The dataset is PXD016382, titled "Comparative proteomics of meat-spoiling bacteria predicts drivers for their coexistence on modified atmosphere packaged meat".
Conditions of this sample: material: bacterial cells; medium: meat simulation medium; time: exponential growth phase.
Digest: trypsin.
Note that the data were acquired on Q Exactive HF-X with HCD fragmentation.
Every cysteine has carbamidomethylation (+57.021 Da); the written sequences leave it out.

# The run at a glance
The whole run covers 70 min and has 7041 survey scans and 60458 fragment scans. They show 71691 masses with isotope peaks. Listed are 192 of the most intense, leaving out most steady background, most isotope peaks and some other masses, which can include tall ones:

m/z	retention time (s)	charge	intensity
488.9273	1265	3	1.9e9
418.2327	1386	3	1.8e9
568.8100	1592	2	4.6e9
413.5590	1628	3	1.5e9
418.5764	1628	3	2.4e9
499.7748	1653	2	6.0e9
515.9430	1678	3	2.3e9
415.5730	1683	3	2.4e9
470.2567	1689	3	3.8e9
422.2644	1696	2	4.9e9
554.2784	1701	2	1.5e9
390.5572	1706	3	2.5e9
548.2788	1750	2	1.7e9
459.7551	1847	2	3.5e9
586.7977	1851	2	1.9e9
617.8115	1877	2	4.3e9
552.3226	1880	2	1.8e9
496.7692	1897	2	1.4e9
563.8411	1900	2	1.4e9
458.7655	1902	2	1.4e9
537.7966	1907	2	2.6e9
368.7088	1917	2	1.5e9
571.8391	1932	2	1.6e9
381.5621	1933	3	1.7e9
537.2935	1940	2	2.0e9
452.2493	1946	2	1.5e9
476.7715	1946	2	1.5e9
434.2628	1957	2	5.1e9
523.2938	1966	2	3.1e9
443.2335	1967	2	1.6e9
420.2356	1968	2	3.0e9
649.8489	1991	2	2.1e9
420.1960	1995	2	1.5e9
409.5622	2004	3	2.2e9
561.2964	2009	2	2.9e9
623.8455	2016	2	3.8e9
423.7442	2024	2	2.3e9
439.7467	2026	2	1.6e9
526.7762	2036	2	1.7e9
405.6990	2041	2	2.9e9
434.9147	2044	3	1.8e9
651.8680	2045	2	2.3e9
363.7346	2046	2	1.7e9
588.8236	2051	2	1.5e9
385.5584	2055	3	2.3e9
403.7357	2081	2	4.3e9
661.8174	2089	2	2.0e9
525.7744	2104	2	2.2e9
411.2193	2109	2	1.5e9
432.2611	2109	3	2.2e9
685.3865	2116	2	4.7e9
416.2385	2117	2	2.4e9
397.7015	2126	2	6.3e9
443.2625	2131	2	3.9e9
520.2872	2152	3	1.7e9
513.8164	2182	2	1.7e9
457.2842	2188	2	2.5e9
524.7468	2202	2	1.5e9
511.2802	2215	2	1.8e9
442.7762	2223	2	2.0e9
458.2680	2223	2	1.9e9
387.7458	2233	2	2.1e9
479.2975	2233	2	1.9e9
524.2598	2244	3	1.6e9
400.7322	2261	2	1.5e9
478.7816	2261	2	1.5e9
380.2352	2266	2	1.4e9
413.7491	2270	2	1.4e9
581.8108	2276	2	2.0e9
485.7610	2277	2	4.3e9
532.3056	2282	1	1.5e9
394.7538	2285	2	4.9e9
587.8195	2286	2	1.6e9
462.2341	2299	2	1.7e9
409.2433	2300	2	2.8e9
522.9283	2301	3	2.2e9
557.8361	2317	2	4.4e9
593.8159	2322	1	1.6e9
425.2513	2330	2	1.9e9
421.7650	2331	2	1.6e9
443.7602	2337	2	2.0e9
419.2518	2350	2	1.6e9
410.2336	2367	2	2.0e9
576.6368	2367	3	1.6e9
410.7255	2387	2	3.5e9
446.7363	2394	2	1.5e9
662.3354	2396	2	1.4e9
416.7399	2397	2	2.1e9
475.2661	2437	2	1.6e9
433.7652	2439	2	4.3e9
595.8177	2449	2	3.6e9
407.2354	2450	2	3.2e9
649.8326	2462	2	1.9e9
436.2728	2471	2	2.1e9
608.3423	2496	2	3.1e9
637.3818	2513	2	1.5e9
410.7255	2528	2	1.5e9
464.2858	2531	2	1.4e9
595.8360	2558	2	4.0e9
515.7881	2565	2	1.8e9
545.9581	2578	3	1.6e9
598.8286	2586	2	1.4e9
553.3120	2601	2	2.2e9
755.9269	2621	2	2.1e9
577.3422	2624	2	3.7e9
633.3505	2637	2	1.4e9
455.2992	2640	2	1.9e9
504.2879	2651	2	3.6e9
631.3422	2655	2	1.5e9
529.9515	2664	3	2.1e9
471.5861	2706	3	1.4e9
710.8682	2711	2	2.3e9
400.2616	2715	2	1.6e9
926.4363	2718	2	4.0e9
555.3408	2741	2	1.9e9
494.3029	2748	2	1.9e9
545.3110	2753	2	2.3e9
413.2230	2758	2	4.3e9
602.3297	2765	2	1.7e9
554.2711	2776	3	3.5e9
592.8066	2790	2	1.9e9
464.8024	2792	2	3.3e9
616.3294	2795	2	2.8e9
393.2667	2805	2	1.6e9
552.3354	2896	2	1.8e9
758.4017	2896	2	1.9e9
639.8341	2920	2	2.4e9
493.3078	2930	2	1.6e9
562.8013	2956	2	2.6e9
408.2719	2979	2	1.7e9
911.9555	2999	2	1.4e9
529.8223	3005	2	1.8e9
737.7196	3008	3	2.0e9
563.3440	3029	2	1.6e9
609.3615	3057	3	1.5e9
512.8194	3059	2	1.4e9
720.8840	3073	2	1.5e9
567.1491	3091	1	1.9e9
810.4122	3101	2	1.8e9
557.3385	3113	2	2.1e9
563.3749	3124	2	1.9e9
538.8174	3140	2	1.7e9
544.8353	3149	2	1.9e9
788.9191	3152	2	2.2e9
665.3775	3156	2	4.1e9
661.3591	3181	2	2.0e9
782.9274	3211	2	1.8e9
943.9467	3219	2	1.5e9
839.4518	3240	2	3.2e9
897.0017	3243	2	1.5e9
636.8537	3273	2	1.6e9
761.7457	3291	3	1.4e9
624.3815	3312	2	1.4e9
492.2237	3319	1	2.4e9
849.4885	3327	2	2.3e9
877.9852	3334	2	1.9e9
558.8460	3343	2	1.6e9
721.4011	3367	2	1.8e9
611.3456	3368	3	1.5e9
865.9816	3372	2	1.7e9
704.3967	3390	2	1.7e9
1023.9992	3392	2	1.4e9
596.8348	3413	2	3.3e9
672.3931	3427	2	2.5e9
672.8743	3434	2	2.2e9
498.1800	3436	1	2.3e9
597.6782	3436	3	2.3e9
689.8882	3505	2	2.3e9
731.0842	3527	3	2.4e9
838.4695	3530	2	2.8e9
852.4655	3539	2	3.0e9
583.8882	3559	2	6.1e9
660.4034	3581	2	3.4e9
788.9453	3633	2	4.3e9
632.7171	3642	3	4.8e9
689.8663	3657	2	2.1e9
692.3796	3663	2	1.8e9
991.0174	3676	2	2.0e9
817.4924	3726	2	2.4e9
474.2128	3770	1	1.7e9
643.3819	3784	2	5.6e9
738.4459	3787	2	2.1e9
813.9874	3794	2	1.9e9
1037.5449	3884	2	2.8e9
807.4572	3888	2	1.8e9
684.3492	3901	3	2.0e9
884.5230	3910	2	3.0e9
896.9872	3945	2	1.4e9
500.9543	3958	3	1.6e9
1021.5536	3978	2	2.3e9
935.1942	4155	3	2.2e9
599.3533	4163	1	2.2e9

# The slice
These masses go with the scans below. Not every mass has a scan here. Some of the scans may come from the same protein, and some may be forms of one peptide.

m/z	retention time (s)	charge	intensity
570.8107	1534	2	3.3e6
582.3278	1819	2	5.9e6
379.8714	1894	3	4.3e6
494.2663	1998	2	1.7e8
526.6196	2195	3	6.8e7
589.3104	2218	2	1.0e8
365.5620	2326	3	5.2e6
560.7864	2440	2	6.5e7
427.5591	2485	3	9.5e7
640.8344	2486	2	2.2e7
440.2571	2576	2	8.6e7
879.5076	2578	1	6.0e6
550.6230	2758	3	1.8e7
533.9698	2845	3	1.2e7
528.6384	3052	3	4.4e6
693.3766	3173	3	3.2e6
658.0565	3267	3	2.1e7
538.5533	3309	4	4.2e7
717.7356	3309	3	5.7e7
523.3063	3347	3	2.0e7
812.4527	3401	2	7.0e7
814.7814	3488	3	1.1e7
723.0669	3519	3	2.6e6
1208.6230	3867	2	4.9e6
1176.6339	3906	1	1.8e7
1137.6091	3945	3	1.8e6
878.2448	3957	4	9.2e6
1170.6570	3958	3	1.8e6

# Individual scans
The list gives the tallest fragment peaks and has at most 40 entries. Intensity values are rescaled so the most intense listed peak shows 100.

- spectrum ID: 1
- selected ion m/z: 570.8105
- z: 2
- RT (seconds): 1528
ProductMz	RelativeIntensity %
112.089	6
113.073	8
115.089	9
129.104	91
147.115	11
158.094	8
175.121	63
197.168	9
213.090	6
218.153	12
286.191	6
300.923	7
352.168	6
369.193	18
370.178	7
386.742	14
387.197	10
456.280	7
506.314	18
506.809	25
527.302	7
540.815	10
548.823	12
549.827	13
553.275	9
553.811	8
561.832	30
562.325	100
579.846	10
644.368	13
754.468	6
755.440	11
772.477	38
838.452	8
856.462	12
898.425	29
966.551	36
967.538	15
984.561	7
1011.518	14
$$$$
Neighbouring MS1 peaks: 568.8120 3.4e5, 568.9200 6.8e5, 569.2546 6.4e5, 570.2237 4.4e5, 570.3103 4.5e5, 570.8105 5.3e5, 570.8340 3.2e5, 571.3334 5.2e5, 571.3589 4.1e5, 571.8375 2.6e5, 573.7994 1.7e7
Peptide matches:
1. KIGTTYEEAK at M+1 (0.65)
2. other (0.35)
Peak labels: 147.115 (y1), 218.153 (y2), 898.425 (y8), 1011.518 (y9)

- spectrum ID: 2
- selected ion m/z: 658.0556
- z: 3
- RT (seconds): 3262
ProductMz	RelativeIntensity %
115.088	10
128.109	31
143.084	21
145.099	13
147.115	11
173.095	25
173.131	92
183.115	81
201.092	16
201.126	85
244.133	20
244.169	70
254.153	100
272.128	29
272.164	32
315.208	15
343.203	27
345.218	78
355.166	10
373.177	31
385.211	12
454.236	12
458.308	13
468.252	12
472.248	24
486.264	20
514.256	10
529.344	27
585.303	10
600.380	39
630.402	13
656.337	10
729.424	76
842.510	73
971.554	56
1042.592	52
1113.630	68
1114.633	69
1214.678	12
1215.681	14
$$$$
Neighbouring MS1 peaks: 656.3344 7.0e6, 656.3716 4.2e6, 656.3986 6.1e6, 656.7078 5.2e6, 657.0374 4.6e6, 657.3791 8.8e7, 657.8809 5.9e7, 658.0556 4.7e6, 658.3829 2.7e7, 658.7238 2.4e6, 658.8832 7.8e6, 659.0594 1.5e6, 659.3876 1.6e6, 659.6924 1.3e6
Peptide matches: no peptide assigned

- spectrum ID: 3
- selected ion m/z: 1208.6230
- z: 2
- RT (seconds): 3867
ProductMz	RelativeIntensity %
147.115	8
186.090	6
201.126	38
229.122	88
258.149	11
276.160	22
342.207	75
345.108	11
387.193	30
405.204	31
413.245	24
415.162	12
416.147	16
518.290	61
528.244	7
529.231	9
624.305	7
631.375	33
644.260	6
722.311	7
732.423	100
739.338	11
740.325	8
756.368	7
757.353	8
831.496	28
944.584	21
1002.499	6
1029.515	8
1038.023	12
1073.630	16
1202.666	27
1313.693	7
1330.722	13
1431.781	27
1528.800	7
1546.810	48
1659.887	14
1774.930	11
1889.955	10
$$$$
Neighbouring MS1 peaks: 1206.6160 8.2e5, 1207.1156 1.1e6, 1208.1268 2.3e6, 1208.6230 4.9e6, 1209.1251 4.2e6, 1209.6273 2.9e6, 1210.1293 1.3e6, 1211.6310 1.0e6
Peptide matches:
1. DLIANN(deam)DIDTQEELVTLLEEK (0.80)
2. DLIAN(deam)NDIDTQEELVTLLEEK (0.15)
The fragments leave the site open.
Peak labels, assuming the first: 147.115 (y1), 186.090 (internal AN), 201.126 (a2), 229.122 (b2), 258.149 (y2-H2O), 276.160 (y2), 342.207 (b3), 345.108 (internal NN(deam)D), 387.193 (y3-H2O), 405.204 (y3), 413.245 (b4), 416.147 (internal ANN(deam)D), 518.290 (y4), 624.305 (b6-H2O), 631.375 (y5), 732.423 (y6), 739.338 (b7-H2O), 740.325 (b7-NH3), 757.353 (b7), 831.496 (y7), 944.584 (y8), 1002.499 (y17^2), 1029.515 (y18-NH3^2), 1038.023 (y18^2), 1073.630 (y9), 1202.666 (y10), 1313.693 (y11-NH3), 1330.722 (y11), 1431.781 (y12), 1528.800 (y13-H2O), 1546.810 (y13), 1659.887 (y14), 1774.930 (y15), 1889.955 (y16)

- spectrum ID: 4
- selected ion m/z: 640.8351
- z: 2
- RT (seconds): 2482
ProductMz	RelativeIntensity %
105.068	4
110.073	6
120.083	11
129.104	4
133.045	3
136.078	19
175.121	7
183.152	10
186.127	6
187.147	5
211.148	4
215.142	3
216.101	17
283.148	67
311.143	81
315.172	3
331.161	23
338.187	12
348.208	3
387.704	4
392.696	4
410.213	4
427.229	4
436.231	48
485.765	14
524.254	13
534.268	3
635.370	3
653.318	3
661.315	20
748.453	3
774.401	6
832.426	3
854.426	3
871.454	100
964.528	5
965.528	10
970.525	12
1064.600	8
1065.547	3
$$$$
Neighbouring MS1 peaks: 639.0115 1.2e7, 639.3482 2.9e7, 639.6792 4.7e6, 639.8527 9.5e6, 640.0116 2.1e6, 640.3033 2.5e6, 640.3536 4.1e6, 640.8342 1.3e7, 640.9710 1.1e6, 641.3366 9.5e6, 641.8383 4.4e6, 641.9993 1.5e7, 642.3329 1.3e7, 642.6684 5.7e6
Peptide matches:
1. YFVPIHGEYR (0.99)
Peak labels: 110.073 (immonium H), 120.083 (immonium F), 136.078 (immonium Y), 175.121 (y1), 183.152 (internal PI-CO), 211.148 (internal PI), 283.148 (a2), 311.143 (b2), 331.161 (y5^2), 338.187 (y2), 348.208 (internal PIH), 387.704 (y6^2), 410.213 (b3), 427.229 (y7-H2O^2), 436.231 (y7^2), 485.765 (y8^2), 524.254 (y4), 661.315 (y5), 774.401 (y6), 854.426 (y7-NH3), 871.454 (y7), 970.525 (y8)

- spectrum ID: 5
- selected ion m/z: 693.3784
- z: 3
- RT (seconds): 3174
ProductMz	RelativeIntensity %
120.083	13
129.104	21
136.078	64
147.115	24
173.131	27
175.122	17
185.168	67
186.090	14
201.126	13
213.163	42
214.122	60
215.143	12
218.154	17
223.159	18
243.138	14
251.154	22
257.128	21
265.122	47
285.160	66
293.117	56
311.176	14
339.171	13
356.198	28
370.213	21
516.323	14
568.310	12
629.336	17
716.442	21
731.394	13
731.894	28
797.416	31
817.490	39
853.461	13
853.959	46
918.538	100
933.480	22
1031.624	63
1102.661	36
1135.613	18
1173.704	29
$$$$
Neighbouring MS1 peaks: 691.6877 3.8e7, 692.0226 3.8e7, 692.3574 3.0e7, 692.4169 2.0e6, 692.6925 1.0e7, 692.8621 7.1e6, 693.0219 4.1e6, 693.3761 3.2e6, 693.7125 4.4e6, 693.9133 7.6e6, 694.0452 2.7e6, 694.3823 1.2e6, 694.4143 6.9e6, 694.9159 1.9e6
Peptide matches: no peptide assigned

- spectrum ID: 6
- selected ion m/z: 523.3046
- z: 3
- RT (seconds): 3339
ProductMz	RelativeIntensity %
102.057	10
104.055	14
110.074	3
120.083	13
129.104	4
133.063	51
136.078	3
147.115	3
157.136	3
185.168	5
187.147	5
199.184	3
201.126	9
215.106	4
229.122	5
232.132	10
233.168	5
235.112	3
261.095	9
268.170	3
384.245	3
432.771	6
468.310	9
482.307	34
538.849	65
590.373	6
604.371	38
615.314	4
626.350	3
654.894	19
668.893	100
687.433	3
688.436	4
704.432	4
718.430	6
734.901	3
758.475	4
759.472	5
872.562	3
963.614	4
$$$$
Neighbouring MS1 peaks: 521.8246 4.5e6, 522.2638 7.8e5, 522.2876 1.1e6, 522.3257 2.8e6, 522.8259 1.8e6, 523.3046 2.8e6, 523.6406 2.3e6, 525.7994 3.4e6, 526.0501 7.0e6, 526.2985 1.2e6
Peptide matches:
1. RRPMILPVIMEVN (0.99)
Peak labels: 102.057 (immonium E), 104.055 (immonium M), 133.063 (y1), 201.126 (internal EV-CO), 215.106 (y2-NH3), 229.122 (internal EV), 232.132 (y2), 261.095 (internal ME), 384.245 (b6^2), 432.771 (b7^2), 482.307 (b8^2), 538.849 (b9^2), 604.371 (b10^2), 668.893 (b11^2), 718.430 (b12^2), 963.614 (b8)

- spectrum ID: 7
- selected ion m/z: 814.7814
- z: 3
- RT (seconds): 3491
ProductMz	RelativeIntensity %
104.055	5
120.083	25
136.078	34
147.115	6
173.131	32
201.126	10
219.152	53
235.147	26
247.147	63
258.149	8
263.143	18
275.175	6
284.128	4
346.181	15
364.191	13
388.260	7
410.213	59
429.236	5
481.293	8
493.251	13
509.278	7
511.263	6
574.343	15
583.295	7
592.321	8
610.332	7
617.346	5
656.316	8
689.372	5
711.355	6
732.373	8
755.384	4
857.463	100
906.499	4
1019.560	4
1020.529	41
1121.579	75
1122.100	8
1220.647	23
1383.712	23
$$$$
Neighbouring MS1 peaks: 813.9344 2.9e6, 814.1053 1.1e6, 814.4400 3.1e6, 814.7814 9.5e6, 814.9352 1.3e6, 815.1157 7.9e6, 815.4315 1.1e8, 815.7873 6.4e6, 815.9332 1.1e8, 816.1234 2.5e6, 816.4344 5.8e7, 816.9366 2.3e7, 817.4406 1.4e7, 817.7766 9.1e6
Peptide matches:
1. SIGFTNEQIFIINKGDILEYK (0.60)
2. other (0.40)
Peak labels: 120.083 (immonium F), 136.078 (immonium Y), 147.115 (y1), 173.131 (a2), 201.126 (b2), 258.149 (b3), 1019.560 (y17^2)
Likely also present: FVYVTYPADWLQK (2+, m/z 815.43): 247.147 (b2), 275.175 (y2), 388.260 (y3), 410.213 (b3), 574.343 (y4), 610.332 (b5), 689.372 (y5), 857.463 (y7), 1020.529 (y8), 1121.579 (y9), 1220.647 (y10), 1383.712 (y11)

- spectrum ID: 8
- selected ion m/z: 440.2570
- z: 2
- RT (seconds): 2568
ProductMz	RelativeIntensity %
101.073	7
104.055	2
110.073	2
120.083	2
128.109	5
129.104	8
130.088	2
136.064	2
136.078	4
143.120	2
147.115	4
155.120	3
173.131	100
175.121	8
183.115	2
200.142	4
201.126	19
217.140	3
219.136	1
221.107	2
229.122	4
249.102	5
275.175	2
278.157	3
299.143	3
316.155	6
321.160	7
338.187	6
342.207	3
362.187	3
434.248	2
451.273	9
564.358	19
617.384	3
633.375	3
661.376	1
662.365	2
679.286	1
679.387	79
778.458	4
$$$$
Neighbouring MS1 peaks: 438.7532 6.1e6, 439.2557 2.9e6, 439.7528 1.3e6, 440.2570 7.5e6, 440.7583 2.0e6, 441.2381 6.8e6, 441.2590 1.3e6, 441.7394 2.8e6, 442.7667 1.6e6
Peptide matches:
1. TVDLIYR (0.99)
Peak labels: 136.078 (immonium Y), 173.131 (a2), 175.121 (y1), 183.115 (b2-H2O), 201.126 (b2), 229.122 (internal DL), 316.155 (b3), 321.160 (y2-NH3), 338.187 (y2), 342.207 (internal DLI), 434.248 (y3-NH3), 451.273 (y3), 564.358 (y4), 661.376 (y5-H2O), 662.365 (y5-NH3), 679.387 (y5), 778.458 (y6)

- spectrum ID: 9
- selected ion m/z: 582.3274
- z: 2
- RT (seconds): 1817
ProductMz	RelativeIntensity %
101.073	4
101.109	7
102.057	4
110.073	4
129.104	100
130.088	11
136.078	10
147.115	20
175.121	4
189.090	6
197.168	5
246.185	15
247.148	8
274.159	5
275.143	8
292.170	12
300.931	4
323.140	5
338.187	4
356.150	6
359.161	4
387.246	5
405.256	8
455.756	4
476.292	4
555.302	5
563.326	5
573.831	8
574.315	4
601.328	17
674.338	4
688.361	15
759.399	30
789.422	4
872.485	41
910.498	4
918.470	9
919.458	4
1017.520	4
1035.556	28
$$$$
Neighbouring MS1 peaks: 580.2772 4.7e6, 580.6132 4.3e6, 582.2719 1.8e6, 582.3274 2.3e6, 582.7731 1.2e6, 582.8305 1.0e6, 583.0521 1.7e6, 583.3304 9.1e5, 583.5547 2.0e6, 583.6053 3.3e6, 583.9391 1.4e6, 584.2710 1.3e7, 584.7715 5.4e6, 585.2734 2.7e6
Peptide matches:
1. KYIASPEEVK (0.99)
Peak labels: 101.109 (a1), 102.057 (immonium E), 129.104 (y1-H2O), 130.088 (y1-NH3), 136.078 (immonium Y), 147.115 (y1), 246.185 (y2), 274.159 (b2-H2O), 275.143 (b2-NH3), 292.170 (b2), 356.150 (internal PEE), 387.246 (b3-H2O), 405.256 (b3), 476.292 (b4), 563.326 (b5), 601.328 (y5), 688.361 (y6), 759.399 (y7), 789.422 (b7), 872.485 (y8), 918.470 (b8), 1035.556 (y9)

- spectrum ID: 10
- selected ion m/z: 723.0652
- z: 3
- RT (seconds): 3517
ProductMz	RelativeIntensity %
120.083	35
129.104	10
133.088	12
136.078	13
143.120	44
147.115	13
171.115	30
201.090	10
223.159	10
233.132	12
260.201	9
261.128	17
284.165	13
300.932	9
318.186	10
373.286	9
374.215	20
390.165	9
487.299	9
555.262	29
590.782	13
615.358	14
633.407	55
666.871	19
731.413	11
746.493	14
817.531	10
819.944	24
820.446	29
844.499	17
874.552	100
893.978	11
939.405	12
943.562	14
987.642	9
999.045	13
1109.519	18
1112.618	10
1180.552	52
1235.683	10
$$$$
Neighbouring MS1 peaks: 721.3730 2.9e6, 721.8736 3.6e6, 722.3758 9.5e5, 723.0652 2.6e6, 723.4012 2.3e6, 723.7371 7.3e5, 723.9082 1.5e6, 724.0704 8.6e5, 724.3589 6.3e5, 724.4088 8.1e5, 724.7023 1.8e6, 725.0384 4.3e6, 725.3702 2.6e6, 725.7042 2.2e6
Peptide matches:
1. AVFLSHGH(ox)EDAIGALPYLLK (0.35)
2. AVFLSH(ox)GHEDAIGALPYLLK (0.35)
3. other (0.30)
The fragments leave the site open.
Peak labels, assuming the first: 120.083 (immonium F), 129.104 (y1-H2O), 136.078 (immonium Y), 143.120 (a2), 147.115 (y1), 171.115 (b2), 233.132 (internal PY-CO), 260.201 (y2), 261.128 (internal PY), 318.186 (b3), 373.286 (y3), 374.215 (internal LPY), 487.299 (internal LPYL), 555.262 (b10^2), 590.782 (b11^2), 633.407 (y5), 746.493 (y6), 817.531 (y7), 874.552 (y8), 987.642 (y9), 999.045 (y18^2), 1109.519 (b10), 1180.552 (b11)

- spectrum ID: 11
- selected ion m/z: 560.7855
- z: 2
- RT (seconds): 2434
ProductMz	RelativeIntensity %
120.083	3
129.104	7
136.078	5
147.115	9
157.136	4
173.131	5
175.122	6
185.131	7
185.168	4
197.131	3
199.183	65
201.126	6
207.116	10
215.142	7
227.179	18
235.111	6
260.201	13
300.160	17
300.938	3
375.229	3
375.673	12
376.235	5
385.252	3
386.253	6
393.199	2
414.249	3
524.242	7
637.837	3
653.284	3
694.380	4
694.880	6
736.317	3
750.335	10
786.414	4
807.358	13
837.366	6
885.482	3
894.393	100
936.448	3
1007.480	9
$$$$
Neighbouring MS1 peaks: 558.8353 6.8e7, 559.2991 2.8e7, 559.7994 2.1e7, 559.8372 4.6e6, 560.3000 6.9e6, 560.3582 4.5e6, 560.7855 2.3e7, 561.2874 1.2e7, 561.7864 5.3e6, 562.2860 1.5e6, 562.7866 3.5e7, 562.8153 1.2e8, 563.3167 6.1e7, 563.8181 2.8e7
Peptide matches:
1. IISGPEMMSR (0.99)
Peak labels: 173.131 (internal IS-CO), 175.122 (y1), 199.183 (a2), 201.126 (internal IS), 227.179 (b2), 375.673 (y6^2), 393.199 (y3), 524.242 (y4), 653.284 (y5), 750.335 (y6), 807.358 (y7), 894.393 (y8), 1007.480 (y9)

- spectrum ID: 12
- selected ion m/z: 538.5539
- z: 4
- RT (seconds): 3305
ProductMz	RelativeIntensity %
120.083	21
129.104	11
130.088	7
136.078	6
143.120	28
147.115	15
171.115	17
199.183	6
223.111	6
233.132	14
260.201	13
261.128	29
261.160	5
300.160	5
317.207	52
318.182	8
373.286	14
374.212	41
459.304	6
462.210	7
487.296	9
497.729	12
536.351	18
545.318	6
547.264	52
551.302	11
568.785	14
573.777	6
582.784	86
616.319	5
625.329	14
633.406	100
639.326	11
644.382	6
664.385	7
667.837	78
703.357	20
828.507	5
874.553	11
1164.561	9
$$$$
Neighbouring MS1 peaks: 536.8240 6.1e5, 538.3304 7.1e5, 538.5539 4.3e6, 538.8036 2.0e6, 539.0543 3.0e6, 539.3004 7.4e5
Peptide matches:
1. AVFLSHGHEDAIGALPYLLK (0.99)
Peak labels: 120.083 (immonium F), 129.104 (y1-H2O), 130.088 (y1-NH3), 136.078 (immonium Y), 143.120 (a2), 147.115 (y1), 171.115 (b2), 233.132 (internal PY-CO), 260.201 (y2), 261.128 (internal PY), 300.160 (internal DAI), 317.207 (y5^2), 318.182 (b3), 373.286 (y3), 374.212 (internal LPY), 487.296 (internal LPYL), 536.351 (y4), 547.264 (b10^2), 573.777 (b11-H2O^2), 582.784 (b11^2), 633.406 (y5), 639.326 (b12^2), 667.837 (b13^2), 703.357 (b14^2), 874.553 (y8), 1164.561 (b11)

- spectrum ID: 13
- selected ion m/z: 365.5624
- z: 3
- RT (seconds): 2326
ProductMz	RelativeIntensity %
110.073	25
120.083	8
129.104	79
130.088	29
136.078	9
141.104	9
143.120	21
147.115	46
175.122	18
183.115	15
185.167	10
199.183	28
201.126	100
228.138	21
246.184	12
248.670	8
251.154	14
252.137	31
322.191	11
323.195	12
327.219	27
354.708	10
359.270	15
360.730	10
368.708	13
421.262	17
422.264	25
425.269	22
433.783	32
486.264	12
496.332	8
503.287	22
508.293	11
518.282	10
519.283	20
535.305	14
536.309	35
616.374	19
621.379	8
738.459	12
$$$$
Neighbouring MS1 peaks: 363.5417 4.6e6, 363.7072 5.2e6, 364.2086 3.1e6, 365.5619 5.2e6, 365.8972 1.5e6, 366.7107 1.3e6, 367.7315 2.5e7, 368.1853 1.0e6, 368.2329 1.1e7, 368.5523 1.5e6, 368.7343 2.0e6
Peptide matches:
1. DIKELHLVK (0.99)
Peak labels: 110.073 (immonium H), 129.104 (y1-H2O), 130.088 (y1-NH3), 147.115 (y1), 201.126 (a2), 246.184 (y2), 248.670 (y4^2), 251.154 (internal LH), 327.219 (y8^3), 359.270 (y3), 360.730 (y6-H2O^2), 368.708 (b6^2), 425.269 (y7-NH3^2), 433.783 (y7^2), 486.264 (b4), 496.332 (y4), 508.293 (internal KELH), 738.459 (y6)

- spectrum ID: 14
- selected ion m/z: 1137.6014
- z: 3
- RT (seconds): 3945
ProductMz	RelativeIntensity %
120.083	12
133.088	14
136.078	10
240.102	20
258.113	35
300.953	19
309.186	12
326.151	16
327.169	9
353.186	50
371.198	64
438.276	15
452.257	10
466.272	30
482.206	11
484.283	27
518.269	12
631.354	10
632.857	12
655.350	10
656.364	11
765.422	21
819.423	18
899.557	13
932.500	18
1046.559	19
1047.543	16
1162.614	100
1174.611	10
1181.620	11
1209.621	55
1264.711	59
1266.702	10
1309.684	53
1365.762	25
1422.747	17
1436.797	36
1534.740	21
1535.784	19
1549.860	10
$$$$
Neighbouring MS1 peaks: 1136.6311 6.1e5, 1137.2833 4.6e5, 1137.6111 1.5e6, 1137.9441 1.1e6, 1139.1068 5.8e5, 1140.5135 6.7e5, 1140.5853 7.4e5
Peptide matches:
1. RAEWLYLNYPNN(deam)PTGAIATPAFFAETVALAK (0.30)
2. RAEWLYLNYPNNPTGAIATPAFFAETVALAK at M+1 (0.30)
3. RAEWLYLNYPN(deam)NPTGAIATPAFFAETVALAK (0.25)
Either deamidation, or the instrument picked a heavier isotope.
Peak labels, assuming the first: 120.083 (immonium F), 136.078 (immonium Y), 327.169 (internal PTGA), 466.272 (y9-H2O^2), 632.857 (y12^2), 656.364 (b5), 819.423 (b6), 932.500 (b7), 1046.559 (b8), 1174.611 (y23-NH3^2), 1181.620 (a9), 1209.621 (b9), 1264.711 (y12), 1365.762 (y13), 1436.797 (y14), 1549.860 (y15)

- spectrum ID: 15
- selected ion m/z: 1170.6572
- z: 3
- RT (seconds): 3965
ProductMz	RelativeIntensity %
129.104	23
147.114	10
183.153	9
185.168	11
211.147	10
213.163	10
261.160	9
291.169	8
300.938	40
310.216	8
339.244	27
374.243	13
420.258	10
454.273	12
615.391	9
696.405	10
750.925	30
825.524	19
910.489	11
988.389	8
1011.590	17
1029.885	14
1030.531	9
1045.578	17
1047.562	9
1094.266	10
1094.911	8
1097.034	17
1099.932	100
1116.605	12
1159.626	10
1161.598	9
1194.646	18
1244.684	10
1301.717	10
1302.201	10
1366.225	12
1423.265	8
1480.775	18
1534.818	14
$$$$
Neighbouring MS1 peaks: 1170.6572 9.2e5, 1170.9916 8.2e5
Peptide matches:
1. IVPLKDIEDVADDNLVIIESGHLGEPILQLNK (0.90)
Peak labels: 129.104 (y1-H2O), 147.114 (y1), 185.168 (a2), 213.163 (b2), 261.160 (y2), 310.216 (b3), 339.244 (internal PLK), 374.243 (y3), 454.273 (internal PLKD), 615.391 (y5), 696.405 (internal PLKDIE), 825.524 (y7), 1011.590 (y9), 1099.932 (y30^3), 1116.605 (b21-NH3^2), 1194.646 (y22^2), 1244.684 (y11-NH3), 1301.717 (y12-NH3), 1366.225 (y25^2), 1534.818 (y14)

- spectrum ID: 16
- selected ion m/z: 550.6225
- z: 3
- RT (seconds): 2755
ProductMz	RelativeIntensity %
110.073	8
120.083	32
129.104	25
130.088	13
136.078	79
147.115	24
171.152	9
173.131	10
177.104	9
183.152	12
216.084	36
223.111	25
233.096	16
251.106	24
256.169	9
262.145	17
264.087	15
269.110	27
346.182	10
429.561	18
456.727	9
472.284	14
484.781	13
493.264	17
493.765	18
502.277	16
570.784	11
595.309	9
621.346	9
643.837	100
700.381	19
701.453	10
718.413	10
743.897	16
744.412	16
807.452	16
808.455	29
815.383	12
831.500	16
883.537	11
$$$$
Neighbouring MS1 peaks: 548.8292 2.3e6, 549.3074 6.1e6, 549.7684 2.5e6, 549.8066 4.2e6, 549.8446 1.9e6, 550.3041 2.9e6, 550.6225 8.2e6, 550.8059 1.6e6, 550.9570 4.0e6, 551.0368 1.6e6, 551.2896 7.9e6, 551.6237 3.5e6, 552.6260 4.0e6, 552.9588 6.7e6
Peptide matches:
1. YSLPADNRFNPLDK (0.99)
Peak labels: 120.083 (immonium F), 129.104 (y1-H2O), 130.088 (y1-NH3), 136.078 (immonium Y), 147.115 (y1), 223.111 (a2), 233.096 (b2-H2O), 251.106 (b2), 262.145 (y2), 346.182 (b3-H2O), 429.561 (y11^3), 472.284 (y4), 493.765 (y8-NH3^2), 502.277 (y8^2), 595.309 (y10^2), 643.837 (y11^2), 700.381 (y12^2), 743.897 (y13^2)

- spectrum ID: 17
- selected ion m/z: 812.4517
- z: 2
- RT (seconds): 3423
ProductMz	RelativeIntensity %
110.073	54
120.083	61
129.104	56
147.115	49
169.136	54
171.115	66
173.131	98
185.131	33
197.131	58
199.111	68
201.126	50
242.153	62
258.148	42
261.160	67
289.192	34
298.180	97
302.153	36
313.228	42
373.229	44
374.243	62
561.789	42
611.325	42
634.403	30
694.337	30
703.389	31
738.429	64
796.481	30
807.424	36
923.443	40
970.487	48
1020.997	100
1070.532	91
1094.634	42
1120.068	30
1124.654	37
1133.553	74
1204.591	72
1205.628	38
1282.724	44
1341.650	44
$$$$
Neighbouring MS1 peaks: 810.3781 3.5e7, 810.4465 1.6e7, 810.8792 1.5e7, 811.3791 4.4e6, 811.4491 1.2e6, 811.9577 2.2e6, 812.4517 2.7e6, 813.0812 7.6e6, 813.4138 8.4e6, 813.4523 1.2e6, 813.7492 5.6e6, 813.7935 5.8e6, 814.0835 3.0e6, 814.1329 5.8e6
Peptide matches:
1. SIGFTNEQIFIINK (0.90)
Peak labels: 120.083 (immonium F), 129.104 (y1-H2O), 147.115 (y1), 173.131 (a2), 201.126 (b2), 258.148 (b3), 261.160 (y2), 374.243 (y3), 634.403 (y5), 703.389 (y12-H2O^2)
Likely also present: TPVVGIDVWEHAYYLNYQNR (3+, m/z 813.08): 199.111 (b2), 298.180 (b3), 694.337 (y5), 807.424 (y6), 970.487 (y7), 1133.553 (y8), 1204.591 (y9), 1341.650 (y10)

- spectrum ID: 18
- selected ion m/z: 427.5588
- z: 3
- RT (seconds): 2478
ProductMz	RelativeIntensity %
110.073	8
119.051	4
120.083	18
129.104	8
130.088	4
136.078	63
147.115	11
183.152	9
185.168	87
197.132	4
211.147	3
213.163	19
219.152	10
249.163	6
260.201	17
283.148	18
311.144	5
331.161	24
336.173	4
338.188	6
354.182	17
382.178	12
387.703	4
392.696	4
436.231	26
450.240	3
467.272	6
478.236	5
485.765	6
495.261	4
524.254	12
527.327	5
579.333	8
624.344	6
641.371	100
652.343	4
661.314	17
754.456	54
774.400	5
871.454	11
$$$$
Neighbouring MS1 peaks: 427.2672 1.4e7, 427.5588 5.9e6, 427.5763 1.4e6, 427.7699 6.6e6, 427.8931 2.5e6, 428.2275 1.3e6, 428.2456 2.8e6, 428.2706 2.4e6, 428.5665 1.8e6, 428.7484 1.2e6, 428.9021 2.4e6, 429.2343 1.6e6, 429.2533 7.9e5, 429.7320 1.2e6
Same neutral mass as scan 4, at another charge and at about the same time. The peaks in common include scan 4's y4, y5, y5^2, y6, y6^2, y7, y7^2 and y8^2.
Peptide matches:
1. YFVPIHGEYR (0.99)
Peak labels: 110.073 (immonium H), 120.083 (immonium F), 136.078 (immonium Y), 283.148 (a2), 311.144 (b2), 331.161 (y5^2), 338.188 (y2), 387.703 (y6^2), 436.231 (y7^2), 485.765 (y8^2), 524.254 (y4), 661.314 (y5), 774.400 (y6), 871.454 (y7)

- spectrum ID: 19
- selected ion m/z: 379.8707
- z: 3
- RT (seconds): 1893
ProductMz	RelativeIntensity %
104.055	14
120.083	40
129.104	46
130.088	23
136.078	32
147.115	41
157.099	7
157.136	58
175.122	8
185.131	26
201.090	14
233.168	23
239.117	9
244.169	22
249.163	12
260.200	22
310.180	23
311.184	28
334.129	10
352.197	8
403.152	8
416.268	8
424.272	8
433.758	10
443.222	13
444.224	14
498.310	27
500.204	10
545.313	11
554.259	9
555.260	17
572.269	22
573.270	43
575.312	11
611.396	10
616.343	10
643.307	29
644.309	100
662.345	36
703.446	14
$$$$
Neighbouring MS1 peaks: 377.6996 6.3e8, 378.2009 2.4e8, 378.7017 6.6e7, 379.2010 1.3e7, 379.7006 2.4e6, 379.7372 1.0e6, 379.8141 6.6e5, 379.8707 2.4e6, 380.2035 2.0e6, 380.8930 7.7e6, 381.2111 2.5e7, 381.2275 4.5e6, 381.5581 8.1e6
Peptide matches:
1. MM(ox)M(ox)NLLKPK (0.25)
2. M(ox)MM(ox)NLLKPK (0.15)
3. other (0.60)
The fragments leave the site open.
Peak labels, assuming the first: 104.055 (immonium M), 130.088 (y1-NH3), 147.115 (y1), 244.169 (y2)

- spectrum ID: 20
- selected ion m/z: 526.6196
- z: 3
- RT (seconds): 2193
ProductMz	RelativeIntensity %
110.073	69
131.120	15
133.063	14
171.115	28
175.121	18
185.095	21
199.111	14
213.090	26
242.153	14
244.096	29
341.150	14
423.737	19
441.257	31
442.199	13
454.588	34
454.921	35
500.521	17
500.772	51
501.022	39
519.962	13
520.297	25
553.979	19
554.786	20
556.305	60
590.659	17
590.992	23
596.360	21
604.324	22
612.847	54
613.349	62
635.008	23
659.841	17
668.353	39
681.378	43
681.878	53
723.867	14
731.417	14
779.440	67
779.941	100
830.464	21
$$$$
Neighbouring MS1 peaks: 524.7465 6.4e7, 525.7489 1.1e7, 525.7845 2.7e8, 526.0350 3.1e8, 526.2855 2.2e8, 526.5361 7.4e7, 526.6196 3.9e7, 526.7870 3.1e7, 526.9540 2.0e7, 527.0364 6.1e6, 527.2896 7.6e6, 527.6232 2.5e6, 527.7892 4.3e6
Peptide matches:
1. LQQVFDAASATNRR at M+1 (0.90)
Peak labels: 175.121 (y1), 242.153 (b2), 423.737 (y8^2), 554.786 (y10^2), 604.324 (y11^2), 659.841 (y12-NH3^2), 668.353 (y12^2), 723.867 (y13-NH3^2)

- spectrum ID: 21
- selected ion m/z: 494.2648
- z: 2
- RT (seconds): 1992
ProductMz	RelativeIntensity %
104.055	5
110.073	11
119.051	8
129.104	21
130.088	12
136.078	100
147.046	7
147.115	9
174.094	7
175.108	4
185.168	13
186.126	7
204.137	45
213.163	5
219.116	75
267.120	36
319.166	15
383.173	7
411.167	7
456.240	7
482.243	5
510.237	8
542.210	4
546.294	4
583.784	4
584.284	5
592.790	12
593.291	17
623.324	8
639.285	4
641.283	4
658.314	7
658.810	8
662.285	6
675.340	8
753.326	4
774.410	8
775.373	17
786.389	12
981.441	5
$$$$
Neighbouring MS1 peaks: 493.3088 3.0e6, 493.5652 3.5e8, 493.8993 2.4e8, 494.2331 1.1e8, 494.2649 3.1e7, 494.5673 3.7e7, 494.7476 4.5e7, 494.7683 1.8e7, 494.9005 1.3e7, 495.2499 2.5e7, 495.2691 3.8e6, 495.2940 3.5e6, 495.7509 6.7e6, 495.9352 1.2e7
Peptide matches:
1. LVIDNEER (0.85)
2. other (0.15)
Peak labels: 185.168 (a2), 213.163 (b2), 662.285 (y5), 775.373 (y6)

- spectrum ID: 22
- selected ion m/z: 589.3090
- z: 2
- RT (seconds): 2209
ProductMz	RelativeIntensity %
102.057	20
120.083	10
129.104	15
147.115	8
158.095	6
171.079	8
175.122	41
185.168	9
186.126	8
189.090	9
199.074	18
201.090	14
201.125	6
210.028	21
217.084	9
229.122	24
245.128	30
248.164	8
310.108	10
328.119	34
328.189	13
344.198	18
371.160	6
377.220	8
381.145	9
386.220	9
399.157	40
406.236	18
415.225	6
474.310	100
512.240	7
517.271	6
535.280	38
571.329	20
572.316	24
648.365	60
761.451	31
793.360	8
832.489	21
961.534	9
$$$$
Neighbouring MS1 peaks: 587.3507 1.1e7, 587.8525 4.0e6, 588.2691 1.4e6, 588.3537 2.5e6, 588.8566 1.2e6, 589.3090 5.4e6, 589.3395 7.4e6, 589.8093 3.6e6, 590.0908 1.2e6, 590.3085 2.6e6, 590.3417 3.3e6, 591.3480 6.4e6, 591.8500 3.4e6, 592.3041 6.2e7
Peptide matches:
1. ESEALIESATK (0.99)
Peak labels: 102.057 (a1), 129.104 (y1-H2O), 147.115 (y1), 189.090 (a2), 199.074 (b2-H2O), 201.090 (internal EA), 217.084 (b2), 248.164 (y2), 328.119 (b3-H2O), 399.157 (b4-H2O), 406.236 (y4), 512.240 (b5-H2O), 517.271 (y5-H2O), 535.280 (y5), 648.365 (y6), 761.451 (y7), 832.489 (y8), 961.534 (y9)

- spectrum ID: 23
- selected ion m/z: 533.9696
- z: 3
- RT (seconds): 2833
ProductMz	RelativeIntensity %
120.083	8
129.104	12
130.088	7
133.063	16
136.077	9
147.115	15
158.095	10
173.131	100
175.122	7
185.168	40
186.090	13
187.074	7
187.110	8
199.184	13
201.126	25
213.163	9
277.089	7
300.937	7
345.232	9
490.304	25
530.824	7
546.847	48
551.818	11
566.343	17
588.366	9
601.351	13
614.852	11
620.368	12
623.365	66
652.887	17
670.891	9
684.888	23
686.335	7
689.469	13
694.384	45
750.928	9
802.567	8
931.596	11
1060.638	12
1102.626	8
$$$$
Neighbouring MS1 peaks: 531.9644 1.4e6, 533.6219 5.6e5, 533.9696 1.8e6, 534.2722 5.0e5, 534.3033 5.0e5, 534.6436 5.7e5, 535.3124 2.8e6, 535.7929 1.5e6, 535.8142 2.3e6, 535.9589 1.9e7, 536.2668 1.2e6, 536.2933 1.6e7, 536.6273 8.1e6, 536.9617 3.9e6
Against scan 6, the neutral mass is about 31.99 Da heavier. Shared peaks include that scan's y1. Shifted by that mass, divided by the ion's charge: that scan's b10^2 to 620.368, b11^2 to 684.888.
Peptide matches:
1. RRPM(ox)ILPVIM(ox)EVN (0.90)
Peak labels: 133.063 (y1), 490.304 (b8^2), 546.847 (b9^2), 620.368 (b10^2), 684.888 (b11^2)

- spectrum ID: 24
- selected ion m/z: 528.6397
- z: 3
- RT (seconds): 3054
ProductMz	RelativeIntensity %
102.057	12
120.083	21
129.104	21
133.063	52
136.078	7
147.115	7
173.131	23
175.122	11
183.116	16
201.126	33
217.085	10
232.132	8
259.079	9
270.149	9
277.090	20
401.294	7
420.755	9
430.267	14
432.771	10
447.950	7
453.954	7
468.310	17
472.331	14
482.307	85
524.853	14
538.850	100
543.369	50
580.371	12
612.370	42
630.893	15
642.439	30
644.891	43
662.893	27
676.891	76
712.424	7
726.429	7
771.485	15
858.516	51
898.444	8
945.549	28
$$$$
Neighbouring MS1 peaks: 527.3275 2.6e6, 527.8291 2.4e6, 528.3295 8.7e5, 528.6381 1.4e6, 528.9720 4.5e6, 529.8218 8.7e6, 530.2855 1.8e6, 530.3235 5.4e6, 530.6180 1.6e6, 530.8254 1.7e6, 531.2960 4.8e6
Relative to scan 23, the neutral mass is about 15.99 Da lighter. Shared peaks include scan 23's y1. Moved by the same mass, divided by the ion's charge: that scan's b8^2 to 482.307, b9^2 to 538.850, b10^2 to 612.370, b11^2 to 676.891.
Peptide matches:
1. RRPMILPVIM(ox)EVN (0.99)
Peak labels: 102.057 (immonium E), 133.063 (y1), 232.132 (y2), 432.771 (b7^2), 482.307 (b8^2), 538.850 (b9^2), 612.370 (b10^2), 676.891 (b11^2), 726.429 (b12^2)

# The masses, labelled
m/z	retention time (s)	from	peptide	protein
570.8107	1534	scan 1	KIGTTYEEAK at M+1 (uncertain)	buk, if the peptide is right
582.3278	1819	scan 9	KYIASPEEVK	buk
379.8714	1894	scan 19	MM(ox)M(ox)NLLKPK (only a guess)	rnjB, if the peptide is right
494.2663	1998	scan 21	LVIDNEER	rnjB
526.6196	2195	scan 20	LQQVFDAASATNRR at M+1	rnjB
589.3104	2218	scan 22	ESEALIESATK	rnjB
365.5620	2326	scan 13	DIKELHLVK	argR
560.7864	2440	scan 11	IISGPEMMSR	rnjB
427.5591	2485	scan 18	YFVPIHGEYR	rnjB
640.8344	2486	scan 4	YFVPIHGEYR	rnjB
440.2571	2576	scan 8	TVDLIYR	rnjB
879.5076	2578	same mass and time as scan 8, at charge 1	TVDLIYR	rnjB
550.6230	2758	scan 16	YSLPADNRFNPLDK	argR
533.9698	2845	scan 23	RRPM(ox)ILPVIM(ox)EVN	rnjB
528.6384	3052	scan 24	RRPMILPVIM(ox)EVN	rnjB
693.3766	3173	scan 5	not assigned	-
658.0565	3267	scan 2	not assigned	-
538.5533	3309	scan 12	AVFLSHGHEDAIGALPYLLK	rnjB
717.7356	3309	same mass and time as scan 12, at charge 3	AVFLSHGHEDAIGALPYLLK	rnjB
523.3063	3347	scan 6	RRPMILPVIMEVN	rnjB
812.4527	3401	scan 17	SIGFTNEQIFIINK	rnjB
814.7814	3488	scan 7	SIGFTNEQIFIINKGDILEYK (uncertain)	rnjB, if the peptide is right
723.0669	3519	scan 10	AVFLSHGH(ox)EDAIGALPYLLK (only a guess)	rnjB, if the peptide is right
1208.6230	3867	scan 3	DLIANN(deam)DIDTQEELVTLLEEK (site uncertain)	argR
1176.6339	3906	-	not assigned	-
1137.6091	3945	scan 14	RAEWLYLNYPNN(deam)PTGAIATPAFFAETVALAK (uncertain)	Pyridoxal phosphate-dependent aminotransferase (A0A1D2LZ97)
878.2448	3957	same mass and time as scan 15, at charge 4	IVPLKDIEDVADDNLVIIESGHLGEPILQLNK	rnjB
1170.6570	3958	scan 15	IVPLKDIEDVADDNLVIIESGHLGEPILQLNK	rnjB

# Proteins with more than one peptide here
- Scans 3, 13 and 16: 3 peptides of Arginine repressor (argR, A0A1D2LVQ4). These scans cover residues 12-32, 44-52 and 62-75 of its 149 residues.
- Scans 4, 6, 8, 11, 12, 15, 17, 18, 20, 21, 22, 23 and 24: 10 peptides of Ribonuclease J (rnjB, A0A1D2KR52). These scans cover residues 69-88, 240-253, 274-313, 347-353, 387-396, 407-420, 482-491, 498-508 and 546-558 of its 558 residues. Scans 7, 10 and 19 may belong here too.